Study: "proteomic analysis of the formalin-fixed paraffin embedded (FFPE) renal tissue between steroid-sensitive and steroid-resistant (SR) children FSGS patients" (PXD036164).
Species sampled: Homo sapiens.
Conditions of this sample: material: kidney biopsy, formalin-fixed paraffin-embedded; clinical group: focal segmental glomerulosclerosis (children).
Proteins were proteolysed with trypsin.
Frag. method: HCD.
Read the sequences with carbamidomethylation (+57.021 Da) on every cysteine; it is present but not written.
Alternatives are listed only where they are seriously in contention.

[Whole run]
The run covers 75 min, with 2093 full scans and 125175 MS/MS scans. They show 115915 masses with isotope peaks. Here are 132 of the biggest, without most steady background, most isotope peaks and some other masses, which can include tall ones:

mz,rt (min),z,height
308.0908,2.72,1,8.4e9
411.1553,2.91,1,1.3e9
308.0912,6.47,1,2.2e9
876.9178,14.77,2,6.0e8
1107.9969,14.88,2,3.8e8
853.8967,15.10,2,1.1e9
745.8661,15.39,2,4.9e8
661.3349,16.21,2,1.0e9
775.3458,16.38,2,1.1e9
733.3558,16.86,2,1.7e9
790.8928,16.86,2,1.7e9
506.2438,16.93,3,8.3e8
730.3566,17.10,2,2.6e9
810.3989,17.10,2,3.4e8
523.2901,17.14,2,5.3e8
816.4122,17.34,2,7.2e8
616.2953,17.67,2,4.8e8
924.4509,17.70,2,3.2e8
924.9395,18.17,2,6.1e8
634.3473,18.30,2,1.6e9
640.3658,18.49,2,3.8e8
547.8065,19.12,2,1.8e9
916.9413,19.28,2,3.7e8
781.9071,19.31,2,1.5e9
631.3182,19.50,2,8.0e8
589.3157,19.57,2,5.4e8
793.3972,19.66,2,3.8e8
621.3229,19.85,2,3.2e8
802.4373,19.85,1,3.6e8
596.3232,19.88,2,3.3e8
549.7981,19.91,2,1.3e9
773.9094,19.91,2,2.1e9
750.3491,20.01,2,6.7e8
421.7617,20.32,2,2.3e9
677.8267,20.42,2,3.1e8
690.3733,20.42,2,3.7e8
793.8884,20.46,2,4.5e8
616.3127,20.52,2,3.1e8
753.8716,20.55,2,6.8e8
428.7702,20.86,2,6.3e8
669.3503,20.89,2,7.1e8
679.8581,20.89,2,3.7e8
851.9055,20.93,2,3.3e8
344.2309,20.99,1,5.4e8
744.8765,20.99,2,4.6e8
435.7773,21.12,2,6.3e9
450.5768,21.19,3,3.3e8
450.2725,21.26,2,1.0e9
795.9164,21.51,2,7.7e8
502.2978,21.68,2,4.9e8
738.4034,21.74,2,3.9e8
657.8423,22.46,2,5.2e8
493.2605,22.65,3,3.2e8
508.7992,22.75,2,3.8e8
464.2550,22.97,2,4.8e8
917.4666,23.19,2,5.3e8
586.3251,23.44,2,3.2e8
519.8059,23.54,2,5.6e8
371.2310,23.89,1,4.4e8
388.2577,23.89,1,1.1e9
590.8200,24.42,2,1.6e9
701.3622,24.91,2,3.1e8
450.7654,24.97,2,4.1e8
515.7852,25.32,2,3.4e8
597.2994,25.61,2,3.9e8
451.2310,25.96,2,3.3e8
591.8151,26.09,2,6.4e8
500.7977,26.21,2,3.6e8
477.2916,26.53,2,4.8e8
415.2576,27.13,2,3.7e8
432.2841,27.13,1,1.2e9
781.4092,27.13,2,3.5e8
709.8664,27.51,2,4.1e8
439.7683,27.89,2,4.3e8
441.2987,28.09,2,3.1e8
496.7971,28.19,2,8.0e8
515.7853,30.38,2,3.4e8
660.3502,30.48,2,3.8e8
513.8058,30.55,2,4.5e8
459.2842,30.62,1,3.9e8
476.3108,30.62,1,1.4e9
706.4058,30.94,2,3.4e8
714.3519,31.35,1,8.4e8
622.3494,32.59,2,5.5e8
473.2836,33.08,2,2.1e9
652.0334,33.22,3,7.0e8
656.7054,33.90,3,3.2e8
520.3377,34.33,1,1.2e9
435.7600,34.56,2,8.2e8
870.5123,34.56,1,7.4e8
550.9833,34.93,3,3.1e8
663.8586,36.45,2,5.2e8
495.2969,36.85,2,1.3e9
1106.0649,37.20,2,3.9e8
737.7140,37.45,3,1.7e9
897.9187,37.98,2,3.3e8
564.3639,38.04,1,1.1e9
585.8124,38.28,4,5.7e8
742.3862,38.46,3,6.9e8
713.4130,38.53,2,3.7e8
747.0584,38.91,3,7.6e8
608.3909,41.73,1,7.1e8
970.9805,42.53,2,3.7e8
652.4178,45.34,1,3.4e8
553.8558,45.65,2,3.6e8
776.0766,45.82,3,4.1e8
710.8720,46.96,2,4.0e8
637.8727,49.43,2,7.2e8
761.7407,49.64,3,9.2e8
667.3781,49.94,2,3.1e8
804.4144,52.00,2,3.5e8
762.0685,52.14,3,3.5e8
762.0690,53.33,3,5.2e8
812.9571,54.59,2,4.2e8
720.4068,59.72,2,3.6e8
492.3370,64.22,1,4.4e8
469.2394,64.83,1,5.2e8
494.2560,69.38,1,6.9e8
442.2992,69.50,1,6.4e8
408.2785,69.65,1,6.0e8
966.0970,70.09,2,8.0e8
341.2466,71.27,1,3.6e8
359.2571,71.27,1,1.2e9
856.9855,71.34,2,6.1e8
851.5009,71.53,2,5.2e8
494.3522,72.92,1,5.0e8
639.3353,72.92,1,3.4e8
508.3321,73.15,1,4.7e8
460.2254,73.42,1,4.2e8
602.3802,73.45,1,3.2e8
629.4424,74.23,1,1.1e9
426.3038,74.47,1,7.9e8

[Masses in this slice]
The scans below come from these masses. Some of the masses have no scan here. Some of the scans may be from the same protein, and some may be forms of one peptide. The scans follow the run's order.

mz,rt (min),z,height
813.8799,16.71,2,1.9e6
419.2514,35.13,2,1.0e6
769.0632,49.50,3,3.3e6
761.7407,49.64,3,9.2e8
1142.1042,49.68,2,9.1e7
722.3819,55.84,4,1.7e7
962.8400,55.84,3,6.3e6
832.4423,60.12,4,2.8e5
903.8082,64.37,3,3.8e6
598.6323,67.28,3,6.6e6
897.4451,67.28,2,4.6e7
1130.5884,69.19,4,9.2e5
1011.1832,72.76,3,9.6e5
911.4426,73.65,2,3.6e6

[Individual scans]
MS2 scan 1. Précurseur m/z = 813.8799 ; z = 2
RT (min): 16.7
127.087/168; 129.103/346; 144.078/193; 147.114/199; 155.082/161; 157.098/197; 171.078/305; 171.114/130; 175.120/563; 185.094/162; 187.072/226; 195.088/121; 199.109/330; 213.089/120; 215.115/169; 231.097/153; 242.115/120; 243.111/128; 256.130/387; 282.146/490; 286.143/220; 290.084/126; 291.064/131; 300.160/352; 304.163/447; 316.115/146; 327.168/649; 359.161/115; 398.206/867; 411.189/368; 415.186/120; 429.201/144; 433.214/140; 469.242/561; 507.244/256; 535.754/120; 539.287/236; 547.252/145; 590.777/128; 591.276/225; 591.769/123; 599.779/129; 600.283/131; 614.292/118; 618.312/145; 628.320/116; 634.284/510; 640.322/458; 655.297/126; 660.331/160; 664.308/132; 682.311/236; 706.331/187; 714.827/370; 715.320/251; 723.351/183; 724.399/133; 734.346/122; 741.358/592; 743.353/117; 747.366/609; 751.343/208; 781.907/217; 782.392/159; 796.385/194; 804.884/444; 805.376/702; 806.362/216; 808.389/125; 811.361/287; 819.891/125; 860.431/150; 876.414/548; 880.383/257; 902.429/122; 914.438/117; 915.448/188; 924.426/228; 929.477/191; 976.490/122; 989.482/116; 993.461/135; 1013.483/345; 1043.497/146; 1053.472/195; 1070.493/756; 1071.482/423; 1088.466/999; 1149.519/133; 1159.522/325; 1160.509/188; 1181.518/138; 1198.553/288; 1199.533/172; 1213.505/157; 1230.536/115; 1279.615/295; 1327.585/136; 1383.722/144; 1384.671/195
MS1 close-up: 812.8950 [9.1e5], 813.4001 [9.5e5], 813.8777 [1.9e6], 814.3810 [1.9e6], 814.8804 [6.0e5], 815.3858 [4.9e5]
Peaks accounted for: 175.120 (y1), 304.163 (y2), 547.252 (y4), 634.284 (y5), 747.366 (y6), 876.414 (y7), 1013.483 (y8), 507.244 (y8^2), 1070.493 (y9), 535.754 (y9^2), 1198.553 (y10), 599.779 (y10^2), 1327.585 (y11), 664.308 (y11^2), 714.827 (y12^2), 199.109 (b2), 300.160 (b3), 429.201 (b4), 751.343 (b7), 880.383 (b8), 993.461 (b9), 1053.472 (y9-NH3), 1181.518 (y10-NH3), 590.777 (y10-H2O^2), 655.297 (y11-H2O^2), 282.146 (b3-H2O), 411.189 (b4-H2O), 171.114 (a2), 723.351 (a7), 359.161 (internal TEQ), 600.283 (y10^2 iso1)
Candidate sequences:
1. [+27.9949]-AVTEQGHELSNEER, very likely

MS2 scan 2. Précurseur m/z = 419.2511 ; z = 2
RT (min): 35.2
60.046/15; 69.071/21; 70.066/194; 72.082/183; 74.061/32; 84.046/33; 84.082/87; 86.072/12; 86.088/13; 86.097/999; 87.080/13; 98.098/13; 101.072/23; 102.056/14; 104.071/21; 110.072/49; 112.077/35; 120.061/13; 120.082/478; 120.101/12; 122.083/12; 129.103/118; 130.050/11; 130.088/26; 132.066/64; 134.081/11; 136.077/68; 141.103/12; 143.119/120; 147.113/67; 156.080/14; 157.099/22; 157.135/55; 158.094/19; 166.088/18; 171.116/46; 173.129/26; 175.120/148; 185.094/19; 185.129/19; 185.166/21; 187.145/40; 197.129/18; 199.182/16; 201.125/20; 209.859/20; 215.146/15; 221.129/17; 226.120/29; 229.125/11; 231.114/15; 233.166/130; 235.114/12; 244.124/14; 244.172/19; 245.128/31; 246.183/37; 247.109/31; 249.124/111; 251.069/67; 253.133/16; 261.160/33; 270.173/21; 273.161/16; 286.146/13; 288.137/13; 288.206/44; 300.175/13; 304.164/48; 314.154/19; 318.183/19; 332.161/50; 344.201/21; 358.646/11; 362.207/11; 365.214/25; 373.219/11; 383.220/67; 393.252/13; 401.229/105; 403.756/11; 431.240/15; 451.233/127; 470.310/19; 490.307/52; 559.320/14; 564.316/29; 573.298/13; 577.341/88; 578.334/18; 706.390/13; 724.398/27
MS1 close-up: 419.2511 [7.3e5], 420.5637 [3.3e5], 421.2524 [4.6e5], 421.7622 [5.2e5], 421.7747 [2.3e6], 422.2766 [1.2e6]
Peaks accounted for: 147.113 (y1), 246.183 (y2), 393.252 (y3), 490.307 (y4), 577.341 (y5), 724.398 (y6), 261.160 (b2), 129.103 (y1-H2O), 130.088 (y1-NH3), 559.320 (y5-H2O), 706.390 (y6-H2O), 233.166 (a2), 157.099 (internal SP-CO), 185.094 (internal SP), 245.128 (internal PF), 314.154 (internal FSP-H2O), 332.161 (internal FSP), 344.201 (internal PFV), 60.046 (immonium S), 70.066 (immonium P), 72.082 (immonium V), 84.082 (immonium K-NH3), 86.097 (immonium L/I), 120.082 (immonium F)
Candidate sequences:
1. LFSPFVK, near certain

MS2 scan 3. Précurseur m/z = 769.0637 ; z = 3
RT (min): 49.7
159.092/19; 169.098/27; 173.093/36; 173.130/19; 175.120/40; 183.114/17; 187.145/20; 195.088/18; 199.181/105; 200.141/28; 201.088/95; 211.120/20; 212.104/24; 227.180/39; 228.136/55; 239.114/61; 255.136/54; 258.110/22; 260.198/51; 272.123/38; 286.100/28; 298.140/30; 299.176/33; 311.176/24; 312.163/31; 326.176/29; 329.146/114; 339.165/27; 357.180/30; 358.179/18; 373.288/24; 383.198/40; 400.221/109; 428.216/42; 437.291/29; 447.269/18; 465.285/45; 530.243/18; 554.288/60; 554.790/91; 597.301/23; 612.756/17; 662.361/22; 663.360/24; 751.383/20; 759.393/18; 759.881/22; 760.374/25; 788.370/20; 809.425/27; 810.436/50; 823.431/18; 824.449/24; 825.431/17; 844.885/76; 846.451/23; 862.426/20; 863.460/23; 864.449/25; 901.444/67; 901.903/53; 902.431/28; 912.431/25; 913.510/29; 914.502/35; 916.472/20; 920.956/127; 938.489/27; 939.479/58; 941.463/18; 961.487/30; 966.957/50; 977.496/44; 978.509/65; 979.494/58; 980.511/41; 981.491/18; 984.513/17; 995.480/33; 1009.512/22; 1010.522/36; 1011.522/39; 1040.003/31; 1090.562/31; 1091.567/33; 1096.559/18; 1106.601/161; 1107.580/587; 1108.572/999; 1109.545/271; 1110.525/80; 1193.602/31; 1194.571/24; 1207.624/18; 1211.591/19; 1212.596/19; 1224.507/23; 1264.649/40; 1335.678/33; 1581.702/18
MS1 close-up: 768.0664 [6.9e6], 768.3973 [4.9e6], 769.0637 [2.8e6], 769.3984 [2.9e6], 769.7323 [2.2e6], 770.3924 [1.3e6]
Peaks accounted for: 260.198 (y2), 373.288 (y3), 187.145 (y3^2), 1096.559 (y9), 920.956 (y16^2), 1040.003 (y18^2), 227.180 (b2), 465.285 (b4), 823.431 (b7), 1108.572 (b10), 554.790 (b10^2), 844.885 (b15^2), 901.444 (b16^2), 966.957 (b17^2), 912.431 (y16-NH3^2), 447.269 (b4-H2O), 977.496 (b9-NH3), 1090.562 (b10-H2O), 199.181 (a2), 437.291 (a4), 530.243 (internal PNFNG), 1091.567 (b10-H2O iso1)
Candidate sequences:
1. IITHPNFNGNTLDNDIMLIK, carrying a sodium ion in place of a proton (+21.982 Da) at an undetermined site, long shot

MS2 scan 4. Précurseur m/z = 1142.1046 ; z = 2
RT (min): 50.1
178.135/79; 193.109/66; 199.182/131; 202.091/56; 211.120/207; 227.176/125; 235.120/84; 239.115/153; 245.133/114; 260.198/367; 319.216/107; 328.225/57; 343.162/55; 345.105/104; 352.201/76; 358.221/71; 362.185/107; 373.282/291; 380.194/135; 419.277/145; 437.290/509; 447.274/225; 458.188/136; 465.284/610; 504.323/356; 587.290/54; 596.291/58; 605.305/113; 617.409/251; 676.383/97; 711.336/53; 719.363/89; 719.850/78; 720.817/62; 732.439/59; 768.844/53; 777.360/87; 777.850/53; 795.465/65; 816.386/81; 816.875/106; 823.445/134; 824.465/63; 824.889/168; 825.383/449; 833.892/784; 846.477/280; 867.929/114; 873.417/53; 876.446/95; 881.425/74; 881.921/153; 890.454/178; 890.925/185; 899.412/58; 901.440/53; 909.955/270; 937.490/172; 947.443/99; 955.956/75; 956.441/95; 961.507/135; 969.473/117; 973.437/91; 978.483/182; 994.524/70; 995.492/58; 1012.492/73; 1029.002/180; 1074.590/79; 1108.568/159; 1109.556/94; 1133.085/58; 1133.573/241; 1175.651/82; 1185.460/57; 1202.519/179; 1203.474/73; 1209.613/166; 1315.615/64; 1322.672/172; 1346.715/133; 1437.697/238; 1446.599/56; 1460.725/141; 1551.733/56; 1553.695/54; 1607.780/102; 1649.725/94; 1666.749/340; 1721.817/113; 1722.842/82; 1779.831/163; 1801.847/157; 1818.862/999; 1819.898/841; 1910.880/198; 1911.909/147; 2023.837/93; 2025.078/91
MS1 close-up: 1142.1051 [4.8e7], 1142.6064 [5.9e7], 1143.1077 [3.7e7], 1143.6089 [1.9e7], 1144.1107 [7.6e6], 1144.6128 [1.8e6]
Peaks accounted for: 260.198 (y2), 373.282 (y3), 504.323 (y4), 617.409 (y5), 732.439 (y6), 846.477 (y7), 961.507 (y8), 1074.590 (y9), 1175.651 (y10), 1346.715 (y12), 1460.725 (y13), 1607.780 (y14), 909.955 (y16^2), 978.483 (y17^2), 1029.002 (y18^2), 227.176 (b2), 328.225 (b3), 465.284 (b4), 676.383 (b6), 823.445 (b7), 937.490 (b8), 994.524 (b9), 1108.568 (b10), 1209.613 (b11), 605.305 (b11^2), 1322.672 (b12), 1437.697 (b13), 719.363 (b13^2), 1551.733 (b14), 1666.749 (b15), 833.892 (b15^2), 1779.831 (b16), 890.454 (b16^2), 1910.880 (b17), 955.956 (b17^2), 1012.492 (b18^2), 1801.847 (y16-NH3), 901.440 (y16-NH3^2), 969.473 (y17-H2O^2), 447.274 (b4-H2O), 596.291 (b11-H2O^2), 1649.725 (b15-NH3), 824.889 (b15-H2O^2), 825.383 (b15-NH3^2), 881.425 (b16-H2O^2), 881.921 (b16-NH3^2), 947.443 (b17-NH3^2), 199.182 (a2), 437.290 (a4), 1133.085 (p-H2O^2), 1133.573 (p-NH3^2), 211.120 (internal TH-CO), 235.120 (internal HP), 239.115 (internal TH), 245.133 (internal IM), 343.162 (internal LDN), 345.105 (internal DND), 352.201 (internal ITH), 458.188 (internal LDND)
Candidate sequences:
1. IITHPNFNGNTLDNDIMLIK, near certain

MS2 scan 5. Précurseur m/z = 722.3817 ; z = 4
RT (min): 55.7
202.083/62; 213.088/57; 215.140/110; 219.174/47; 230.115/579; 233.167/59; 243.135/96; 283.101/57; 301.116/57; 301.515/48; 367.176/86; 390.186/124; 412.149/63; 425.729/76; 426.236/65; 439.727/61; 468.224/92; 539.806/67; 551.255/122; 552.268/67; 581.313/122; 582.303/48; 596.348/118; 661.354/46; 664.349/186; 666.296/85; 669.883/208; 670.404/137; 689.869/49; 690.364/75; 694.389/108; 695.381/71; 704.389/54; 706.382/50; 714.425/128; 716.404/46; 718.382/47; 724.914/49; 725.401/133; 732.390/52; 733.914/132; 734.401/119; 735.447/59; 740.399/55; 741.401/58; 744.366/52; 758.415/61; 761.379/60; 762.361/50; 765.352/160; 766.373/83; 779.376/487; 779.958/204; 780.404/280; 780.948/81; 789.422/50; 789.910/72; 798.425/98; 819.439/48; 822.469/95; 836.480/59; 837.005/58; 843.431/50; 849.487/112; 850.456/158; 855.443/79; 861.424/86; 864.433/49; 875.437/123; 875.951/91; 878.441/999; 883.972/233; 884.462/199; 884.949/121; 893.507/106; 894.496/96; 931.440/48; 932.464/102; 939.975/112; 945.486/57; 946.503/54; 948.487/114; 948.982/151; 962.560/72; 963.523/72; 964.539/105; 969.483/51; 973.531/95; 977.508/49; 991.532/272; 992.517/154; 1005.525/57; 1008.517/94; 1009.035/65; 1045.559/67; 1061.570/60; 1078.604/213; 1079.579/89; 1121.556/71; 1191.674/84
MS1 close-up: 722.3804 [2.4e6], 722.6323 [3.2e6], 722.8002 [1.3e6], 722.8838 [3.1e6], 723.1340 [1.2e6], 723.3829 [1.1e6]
Peaks accounted for: 230.115 (y2), 367.176 (y3), 468.224 (y4), 581.313 (y5), 694.389 (y6), 822.469 (y7), 893.507 (y8), 964.539 (y9), 1078.604 (y10), 539.806 (y10^2), 1191.674 (y11), 596.348 (y11^2), 669.883 (y12^2), 733.914 (y13^2), 798.425 (y14^2), 855.443 (y15^2), 883.972 (y16^2), 948.487 (y17^2), 551.255 (b5), 664.349 (b6), 779.376 (b7), 390.186 (b7^2), 878.441 (b8), 439.727 (b8^2), 991.532 (b9), 213.088 (y2-NH3), 1061.570 (y10-NH3), 724.914 (y13-H2O^2), 725.401 (y13-NH3^2), 789.422 (y14-H2O^2), 789.910 (y14-NH3^2), 875.437 (y16-NH3^2), 939.975 (y17-NH3^2), 1045.559 (y19-H2O^2), 861.424 (b8-NH3), 552.268 (b10-NH3^2), 215.140 (internal IT), 243.135 (internal LE), 301.116 (internal EGN), 948.982 (y17^2 iso1)
Candidate sequences:
1. LGEHNIDVLEGNEQFINAAKIITHPN, near certain

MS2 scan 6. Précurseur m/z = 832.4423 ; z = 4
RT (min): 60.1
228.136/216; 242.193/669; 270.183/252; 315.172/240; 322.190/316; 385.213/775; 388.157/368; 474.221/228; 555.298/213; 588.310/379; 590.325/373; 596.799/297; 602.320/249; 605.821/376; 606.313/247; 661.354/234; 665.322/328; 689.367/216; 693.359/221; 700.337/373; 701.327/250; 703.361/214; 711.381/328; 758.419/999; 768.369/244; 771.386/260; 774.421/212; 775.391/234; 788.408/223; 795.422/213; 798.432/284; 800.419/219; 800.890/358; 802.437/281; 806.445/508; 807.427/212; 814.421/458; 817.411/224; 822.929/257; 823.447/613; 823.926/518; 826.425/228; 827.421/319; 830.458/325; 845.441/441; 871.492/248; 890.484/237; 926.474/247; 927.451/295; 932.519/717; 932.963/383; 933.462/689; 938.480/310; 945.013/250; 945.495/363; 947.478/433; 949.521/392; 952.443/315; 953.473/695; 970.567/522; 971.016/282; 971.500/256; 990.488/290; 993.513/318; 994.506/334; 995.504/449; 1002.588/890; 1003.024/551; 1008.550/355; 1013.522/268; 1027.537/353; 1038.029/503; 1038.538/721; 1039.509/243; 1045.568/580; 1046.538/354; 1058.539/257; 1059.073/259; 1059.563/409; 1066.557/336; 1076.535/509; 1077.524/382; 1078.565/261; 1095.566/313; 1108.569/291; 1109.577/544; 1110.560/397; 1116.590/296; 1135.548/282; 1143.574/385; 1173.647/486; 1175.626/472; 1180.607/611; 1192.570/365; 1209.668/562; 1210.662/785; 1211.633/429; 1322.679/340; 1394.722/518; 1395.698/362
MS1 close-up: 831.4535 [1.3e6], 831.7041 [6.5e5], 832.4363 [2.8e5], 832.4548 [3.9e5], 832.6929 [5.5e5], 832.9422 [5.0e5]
Peaks accounted for: 590.325 (y5), 661.354 (y6), 758.419 (y7), 845.441 (y8), 1045.568 (y10), 1173.647 (y11), 945.013 (y17^2), 1059.073 (y19^2), 1109.577 (y20^2), 823.447 (b7), 994.506 (b9), 1108.569 (b10), 1322.679 (b12), 827.421 (y8-H2O), 1027.537 (y10-H2O), 993.513 (y18-H2O^2), 1192.570 (b11-NH3), 596.799 (b11-NH3^2), 995.504 (b9 iso1)
Candidate sequences:
1. IITHPNFNGNTLDNDIM[+15.9949]LIKLSSPATLNSR at M+1, long shot
2. IITHPNFNGNTLDN[+0.9840]DIM[+15.9949]LIKLSSPATLNSR, long shot
3. IITHPNFN[+0.9840]GNTLDNDIM[+15.9949]LIKLSSPATLNSR, long shot

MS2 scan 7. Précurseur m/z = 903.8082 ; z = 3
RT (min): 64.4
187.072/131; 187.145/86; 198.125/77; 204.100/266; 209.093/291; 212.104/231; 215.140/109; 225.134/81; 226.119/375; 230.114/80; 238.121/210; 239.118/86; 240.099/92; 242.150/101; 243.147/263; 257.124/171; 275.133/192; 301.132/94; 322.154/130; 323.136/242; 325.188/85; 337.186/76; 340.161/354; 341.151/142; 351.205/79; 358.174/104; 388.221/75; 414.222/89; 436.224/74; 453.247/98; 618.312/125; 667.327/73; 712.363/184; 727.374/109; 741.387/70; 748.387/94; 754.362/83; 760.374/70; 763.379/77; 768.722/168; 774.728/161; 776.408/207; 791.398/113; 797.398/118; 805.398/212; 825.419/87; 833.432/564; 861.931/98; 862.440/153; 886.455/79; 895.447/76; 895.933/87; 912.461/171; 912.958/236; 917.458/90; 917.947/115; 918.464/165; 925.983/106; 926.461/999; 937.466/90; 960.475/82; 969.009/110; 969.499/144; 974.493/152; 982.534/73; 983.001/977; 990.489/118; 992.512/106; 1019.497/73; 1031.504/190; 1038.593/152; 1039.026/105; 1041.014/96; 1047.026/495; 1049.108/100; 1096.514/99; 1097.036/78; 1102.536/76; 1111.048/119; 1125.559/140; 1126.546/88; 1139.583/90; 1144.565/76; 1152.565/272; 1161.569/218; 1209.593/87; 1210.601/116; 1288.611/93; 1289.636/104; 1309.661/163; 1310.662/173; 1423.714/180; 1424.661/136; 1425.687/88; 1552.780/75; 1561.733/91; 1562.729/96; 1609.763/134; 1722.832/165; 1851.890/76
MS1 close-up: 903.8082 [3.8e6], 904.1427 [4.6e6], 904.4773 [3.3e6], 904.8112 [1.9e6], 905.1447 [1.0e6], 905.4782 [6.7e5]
Peaks accounted for: no assignments
Candidate sequences: not identified

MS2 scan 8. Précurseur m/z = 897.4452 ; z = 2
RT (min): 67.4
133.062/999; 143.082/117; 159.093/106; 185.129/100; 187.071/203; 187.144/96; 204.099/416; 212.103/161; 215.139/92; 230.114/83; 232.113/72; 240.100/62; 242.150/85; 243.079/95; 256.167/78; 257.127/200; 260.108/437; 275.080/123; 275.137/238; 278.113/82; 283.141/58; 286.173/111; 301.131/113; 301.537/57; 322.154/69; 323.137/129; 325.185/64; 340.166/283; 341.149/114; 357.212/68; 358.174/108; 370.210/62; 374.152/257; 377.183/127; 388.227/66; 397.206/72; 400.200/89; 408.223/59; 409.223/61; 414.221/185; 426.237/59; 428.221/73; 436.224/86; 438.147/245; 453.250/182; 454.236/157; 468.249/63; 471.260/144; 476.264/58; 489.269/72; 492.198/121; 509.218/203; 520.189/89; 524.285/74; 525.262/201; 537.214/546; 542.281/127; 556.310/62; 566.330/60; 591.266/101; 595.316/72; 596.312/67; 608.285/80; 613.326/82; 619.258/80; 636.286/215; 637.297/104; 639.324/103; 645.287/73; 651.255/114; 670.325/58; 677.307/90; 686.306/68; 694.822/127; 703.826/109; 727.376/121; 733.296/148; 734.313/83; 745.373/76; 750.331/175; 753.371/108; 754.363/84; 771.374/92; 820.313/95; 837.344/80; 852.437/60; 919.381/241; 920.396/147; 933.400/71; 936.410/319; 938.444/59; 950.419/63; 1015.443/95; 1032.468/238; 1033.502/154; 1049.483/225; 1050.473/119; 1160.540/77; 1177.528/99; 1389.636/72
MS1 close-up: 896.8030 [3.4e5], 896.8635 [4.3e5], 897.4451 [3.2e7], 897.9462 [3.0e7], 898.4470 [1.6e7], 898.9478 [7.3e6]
Peaks accounted for: 133.062 (y1), 204.099 (y2), 275.137 (y3), 489.269 (y5), 260.108 (b2), 374.152 (b3), 537.214 (b4), 636.286 (b5), 750.331 (b6), 936.410 (b7), 187.071 (y2-NH3), 257.127 (y3-H2O), 370.210 (y4-H2O), 471.260 (y5-H2O), 727.376 (y7-H2O), 520.189 (b4-NH3), 619.258 (b5-NH3), 733.296 (b6-NH3), 919.381 (b7-NH3), 1032.468 (b8-NH3), 1389.636 (b11-NH3), 232.113 (a2), 509.218 (a4), 143.082 (internal AA), 185.129 (internal IA), 187.144 (internal TI-CO), 212.103 (internal QT-H2O), 215.139 (internal TI), 230.114 (internal QT), 242.150 (internal IQ), 256.167 (internal IAA), 275.080 (internal CN), 278.113 (internal NY), 301.131 (internal NW), 340.166 (internal QQT-H2O), 358.174 (internal QQT), 377.183 (internal NYV), 400.200 (internal VNW), 438.147 (internal CNY), 159.093 (immonium W)
Candidate sequences:
1. VCNYVNWIQQTIAAN, near certain

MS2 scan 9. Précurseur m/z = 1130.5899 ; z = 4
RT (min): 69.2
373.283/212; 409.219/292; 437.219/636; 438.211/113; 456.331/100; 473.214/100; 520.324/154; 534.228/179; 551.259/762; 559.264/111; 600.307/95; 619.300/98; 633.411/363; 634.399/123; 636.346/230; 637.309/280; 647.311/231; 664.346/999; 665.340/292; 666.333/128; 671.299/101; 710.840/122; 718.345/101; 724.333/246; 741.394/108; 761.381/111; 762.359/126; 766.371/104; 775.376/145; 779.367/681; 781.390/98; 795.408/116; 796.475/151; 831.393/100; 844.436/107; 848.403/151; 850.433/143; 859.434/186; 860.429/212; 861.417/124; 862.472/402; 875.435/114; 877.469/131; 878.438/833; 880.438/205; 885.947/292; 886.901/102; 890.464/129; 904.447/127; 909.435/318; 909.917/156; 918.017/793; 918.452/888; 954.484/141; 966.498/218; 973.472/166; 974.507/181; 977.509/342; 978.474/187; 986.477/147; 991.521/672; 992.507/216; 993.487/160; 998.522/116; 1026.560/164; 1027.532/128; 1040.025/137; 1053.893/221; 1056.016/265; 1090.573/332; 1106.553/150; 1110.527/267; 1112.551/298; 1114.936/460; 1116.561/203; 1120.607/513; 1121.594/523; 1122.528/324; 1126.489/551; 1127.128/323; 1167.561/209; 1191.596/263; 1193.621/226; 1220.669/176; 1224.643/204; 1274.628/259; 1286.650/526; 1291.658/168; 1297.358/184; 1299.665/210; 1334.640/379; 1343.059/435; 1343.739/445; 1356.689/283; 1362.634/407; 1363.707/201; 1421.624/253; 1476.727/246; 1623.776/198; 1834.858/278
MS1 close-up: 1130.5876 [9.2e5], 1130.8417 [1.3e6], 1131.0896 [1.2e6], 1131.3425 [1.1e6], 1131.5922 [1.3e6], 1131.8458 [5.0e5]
Peaks accounted for: no assignments
Candidate sequences: unknown

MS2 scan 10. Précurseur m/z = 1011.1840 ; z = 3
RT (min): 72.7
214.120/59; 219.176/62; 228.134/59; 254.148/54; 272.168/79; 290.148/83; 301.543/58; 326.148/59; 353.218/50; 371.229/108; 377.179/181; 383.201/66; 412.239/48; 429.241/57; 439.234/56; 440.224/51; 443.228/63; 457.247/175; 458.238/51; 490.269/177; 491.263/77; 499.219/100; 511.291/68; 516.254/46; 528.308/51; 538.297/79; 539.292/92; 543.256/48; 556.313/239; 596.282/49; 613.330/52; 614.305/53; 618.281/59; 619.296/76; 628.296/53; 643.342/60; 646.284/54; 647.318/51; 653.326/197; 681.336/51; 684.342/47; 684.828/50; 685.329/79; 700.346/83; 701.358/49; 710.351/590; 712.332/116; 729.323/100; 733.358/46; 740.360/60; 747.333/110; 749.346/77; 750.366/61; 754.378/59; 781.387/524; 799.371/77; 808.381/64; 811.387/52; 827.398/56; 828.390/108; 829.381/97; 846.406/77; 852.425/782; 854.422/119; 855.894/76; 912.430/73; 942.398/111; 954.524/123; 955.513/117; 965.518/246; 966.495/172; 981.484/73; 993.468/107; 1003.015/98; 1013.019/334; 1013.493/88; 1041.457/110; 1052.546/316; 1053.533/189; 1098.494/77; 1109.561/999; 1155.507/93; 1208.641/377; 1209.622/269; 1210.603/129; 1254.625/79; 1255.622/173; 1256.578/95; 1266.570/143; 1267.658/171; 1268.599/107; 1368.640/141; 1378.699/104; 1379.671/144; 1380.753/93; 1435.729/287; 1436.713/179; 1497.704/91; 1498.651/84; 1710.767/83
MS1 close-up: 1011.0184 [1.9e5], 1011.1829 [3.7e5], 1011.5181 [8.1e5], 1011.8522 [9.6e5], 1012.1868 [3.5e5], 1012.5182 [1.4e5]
Peaks accounted for: 290.148 (y2), 377.179 (y3), 490.269 (y4), 653.326 (y5), 710.351 (y6), 781.387 (y7), 852.425 (y8), 965.518 (y9), 1052.546 (y10), 1109.561 (y11), 1208.641 (y12), 1435.729 (y15), 457.247 (b5), 556.313 (b6), 613.330 (b7), 1368.640 (b14), 1497.704 (b15), 1710.767 (b18), 326.148 (b4-H2O), 439.234 (b5-H2O), 440.224 (b5-NH3), 538.297 (b6-H2O), 539.292 (b6-NH3), 214.120 (internal VGG), 228.134 (internal GGL), 371.229 (internal SALV)
Candidate sequences:
1. GQSALVGSSYM[+15.9949]SALEVGGLVGSIAAGYLSDR, near certain

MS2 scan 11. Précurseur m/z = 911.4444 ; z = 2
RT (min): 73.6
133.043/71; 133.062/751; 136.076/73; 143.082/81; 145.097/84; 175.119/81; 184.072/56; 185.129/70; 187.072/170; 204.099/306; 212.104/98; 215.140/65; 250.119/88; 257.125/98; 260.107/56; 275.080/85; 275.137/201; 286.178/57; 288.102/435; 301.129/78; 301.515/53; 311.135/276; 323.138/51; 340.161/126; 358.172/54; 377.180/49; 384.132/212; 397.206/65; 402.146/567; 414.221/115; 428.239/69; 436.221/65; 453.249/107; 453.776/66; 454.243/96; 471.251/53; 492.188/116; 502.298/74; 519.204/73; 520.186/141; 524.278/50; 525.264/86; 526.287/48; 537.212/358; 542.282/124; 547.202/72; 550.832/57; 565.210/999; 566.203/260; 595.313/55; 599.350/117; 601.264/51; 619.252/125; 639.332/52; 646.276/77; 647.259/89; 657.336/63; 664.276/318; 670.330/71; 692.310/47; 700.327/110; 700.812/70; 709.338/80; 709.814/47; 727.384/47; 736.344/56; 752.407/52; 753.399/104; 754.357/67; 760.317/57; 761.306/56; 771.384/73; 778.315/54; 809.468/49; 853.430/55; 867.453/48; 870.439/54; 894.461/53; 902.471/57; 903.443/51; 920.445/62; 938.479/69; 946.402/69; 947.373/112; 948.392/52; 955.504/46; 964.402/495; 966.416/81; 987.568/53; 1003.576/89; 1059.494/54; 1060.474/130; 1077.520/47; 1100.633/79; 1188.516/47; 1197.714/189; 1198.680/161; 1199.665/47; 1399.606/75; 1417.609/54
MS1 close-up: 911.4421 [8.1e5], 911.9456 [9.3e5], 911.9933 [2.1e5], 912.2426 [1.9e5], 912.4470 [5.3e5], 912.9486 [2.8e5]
Compared with scan 8, this peptide measures about 28.00 Da heavier. Shared peaks include scan 8's y1, y2 and y3. Moved by the same mass: that scan's b2 to 288.102, b3 to 402.146, b4 to 565.210, b5 to 664.276, b6 to 778.315.
Peaks accounted for: 133.062 (y1), 204.099 (y2), 275.137 (y3), 288.102 (b2), 402.146 (b3), 565.210 (b4), 664.276 (b5), 778.315 (b6), 964.402 (b7), 187.072 (y2-NH3), 257.125 (y3-H2O), 384.132 (b3-H2O), 547.202 (b4-H2O), 760.317 (b6-H2O), 947.373 (b7-NH3), 1188.516 (b9-NH3), 260.107 (a2), 537.212 (a4), 143.082 (internal AA), 185.129 (internal IA), 215.140 (internal TI), 275.080 (internal CN), 286.178 (internal TIA), 301.129 (internal NW), 340.161 (internal QQT-H2O), 358.172 (internal QQT), 133.043 (immonium C(cam)), 136.076 (immonium Y)
Candidate sequences:
1. [+27.9949]-VCNYVNWIQQTIAAN, very likely

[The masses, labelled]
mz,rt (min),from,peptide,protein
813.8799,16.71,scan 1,[+27.9949]-AVTEQGHELSNEER,YWHAB
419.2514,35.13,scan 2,LFSPFVK,RDH12
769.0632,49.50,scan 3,"IITHPNFNGNTLDNDIMLIK and a sodium ion in place of a proton (+21.982 Da), position not fixed by the fragments (only a guess)","Trypsin (P00761) of Sus scrofa, a contaminant, if the peptide is right"
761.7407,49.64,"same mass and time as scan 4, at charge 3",IITHPNFNGNTLDNDIMLIK,"Trypsin (P00761) of Sus scrofa, a contaminant"
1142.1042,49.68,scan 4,IITHPNFNGNTLDNDIMLIK,"Trypsin (P00761) of Sus scrofa, a contaminant"
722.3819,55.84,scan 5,LGEHNIDVLEGNEQFINAAKIITHPN,"Trypsin (P00761) of Sus scrofa, a contaminant"
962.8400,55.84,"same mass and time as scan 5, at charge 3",LGEHNIDVLEGNEQFINAAKIITHPN,"Trypsin (P00761) of Sus scrofa, a contaminant"
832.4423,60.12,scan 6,IITHPNFNGNTLDNDIM[+15.9949]LIKLSSPATLNSR at M+1 (only a guess),"Trypsin (P00761) of Sus scrofa, a contaminant, if the peptide is right"
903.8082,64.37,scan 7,not assigned,-
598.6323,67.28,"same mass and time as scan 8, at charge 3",VCNYVNWIQQTIAAN,"Trypsin (P00761) of Sus scrofa, a contaminant"
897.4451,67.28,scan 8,VCNYVNWIQQTIAAN,"Trypsin (P00761) of Sus scrofa, a contaminant"
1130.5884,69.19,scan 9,not assigned,-
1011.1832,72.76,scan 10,GQSALVGSSYM[+15.9949]SALEVGGLVGSIAAGYLSDR,SLC37A4
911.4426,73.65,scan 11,[+27.9949]-VCNYVNWIQQTIAAN,"Trypsin (P00761) of Sus scrofa, a contaminant"

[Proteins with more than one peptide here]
- Scans 4, 5, 8 and 11: 3 peptides of Trypsin (P00761, Sus scrofa), a common contaminant. These scans cover residues 58-97 and 217-231 of its 231 residues. Scans 3 and 6 may belong here too.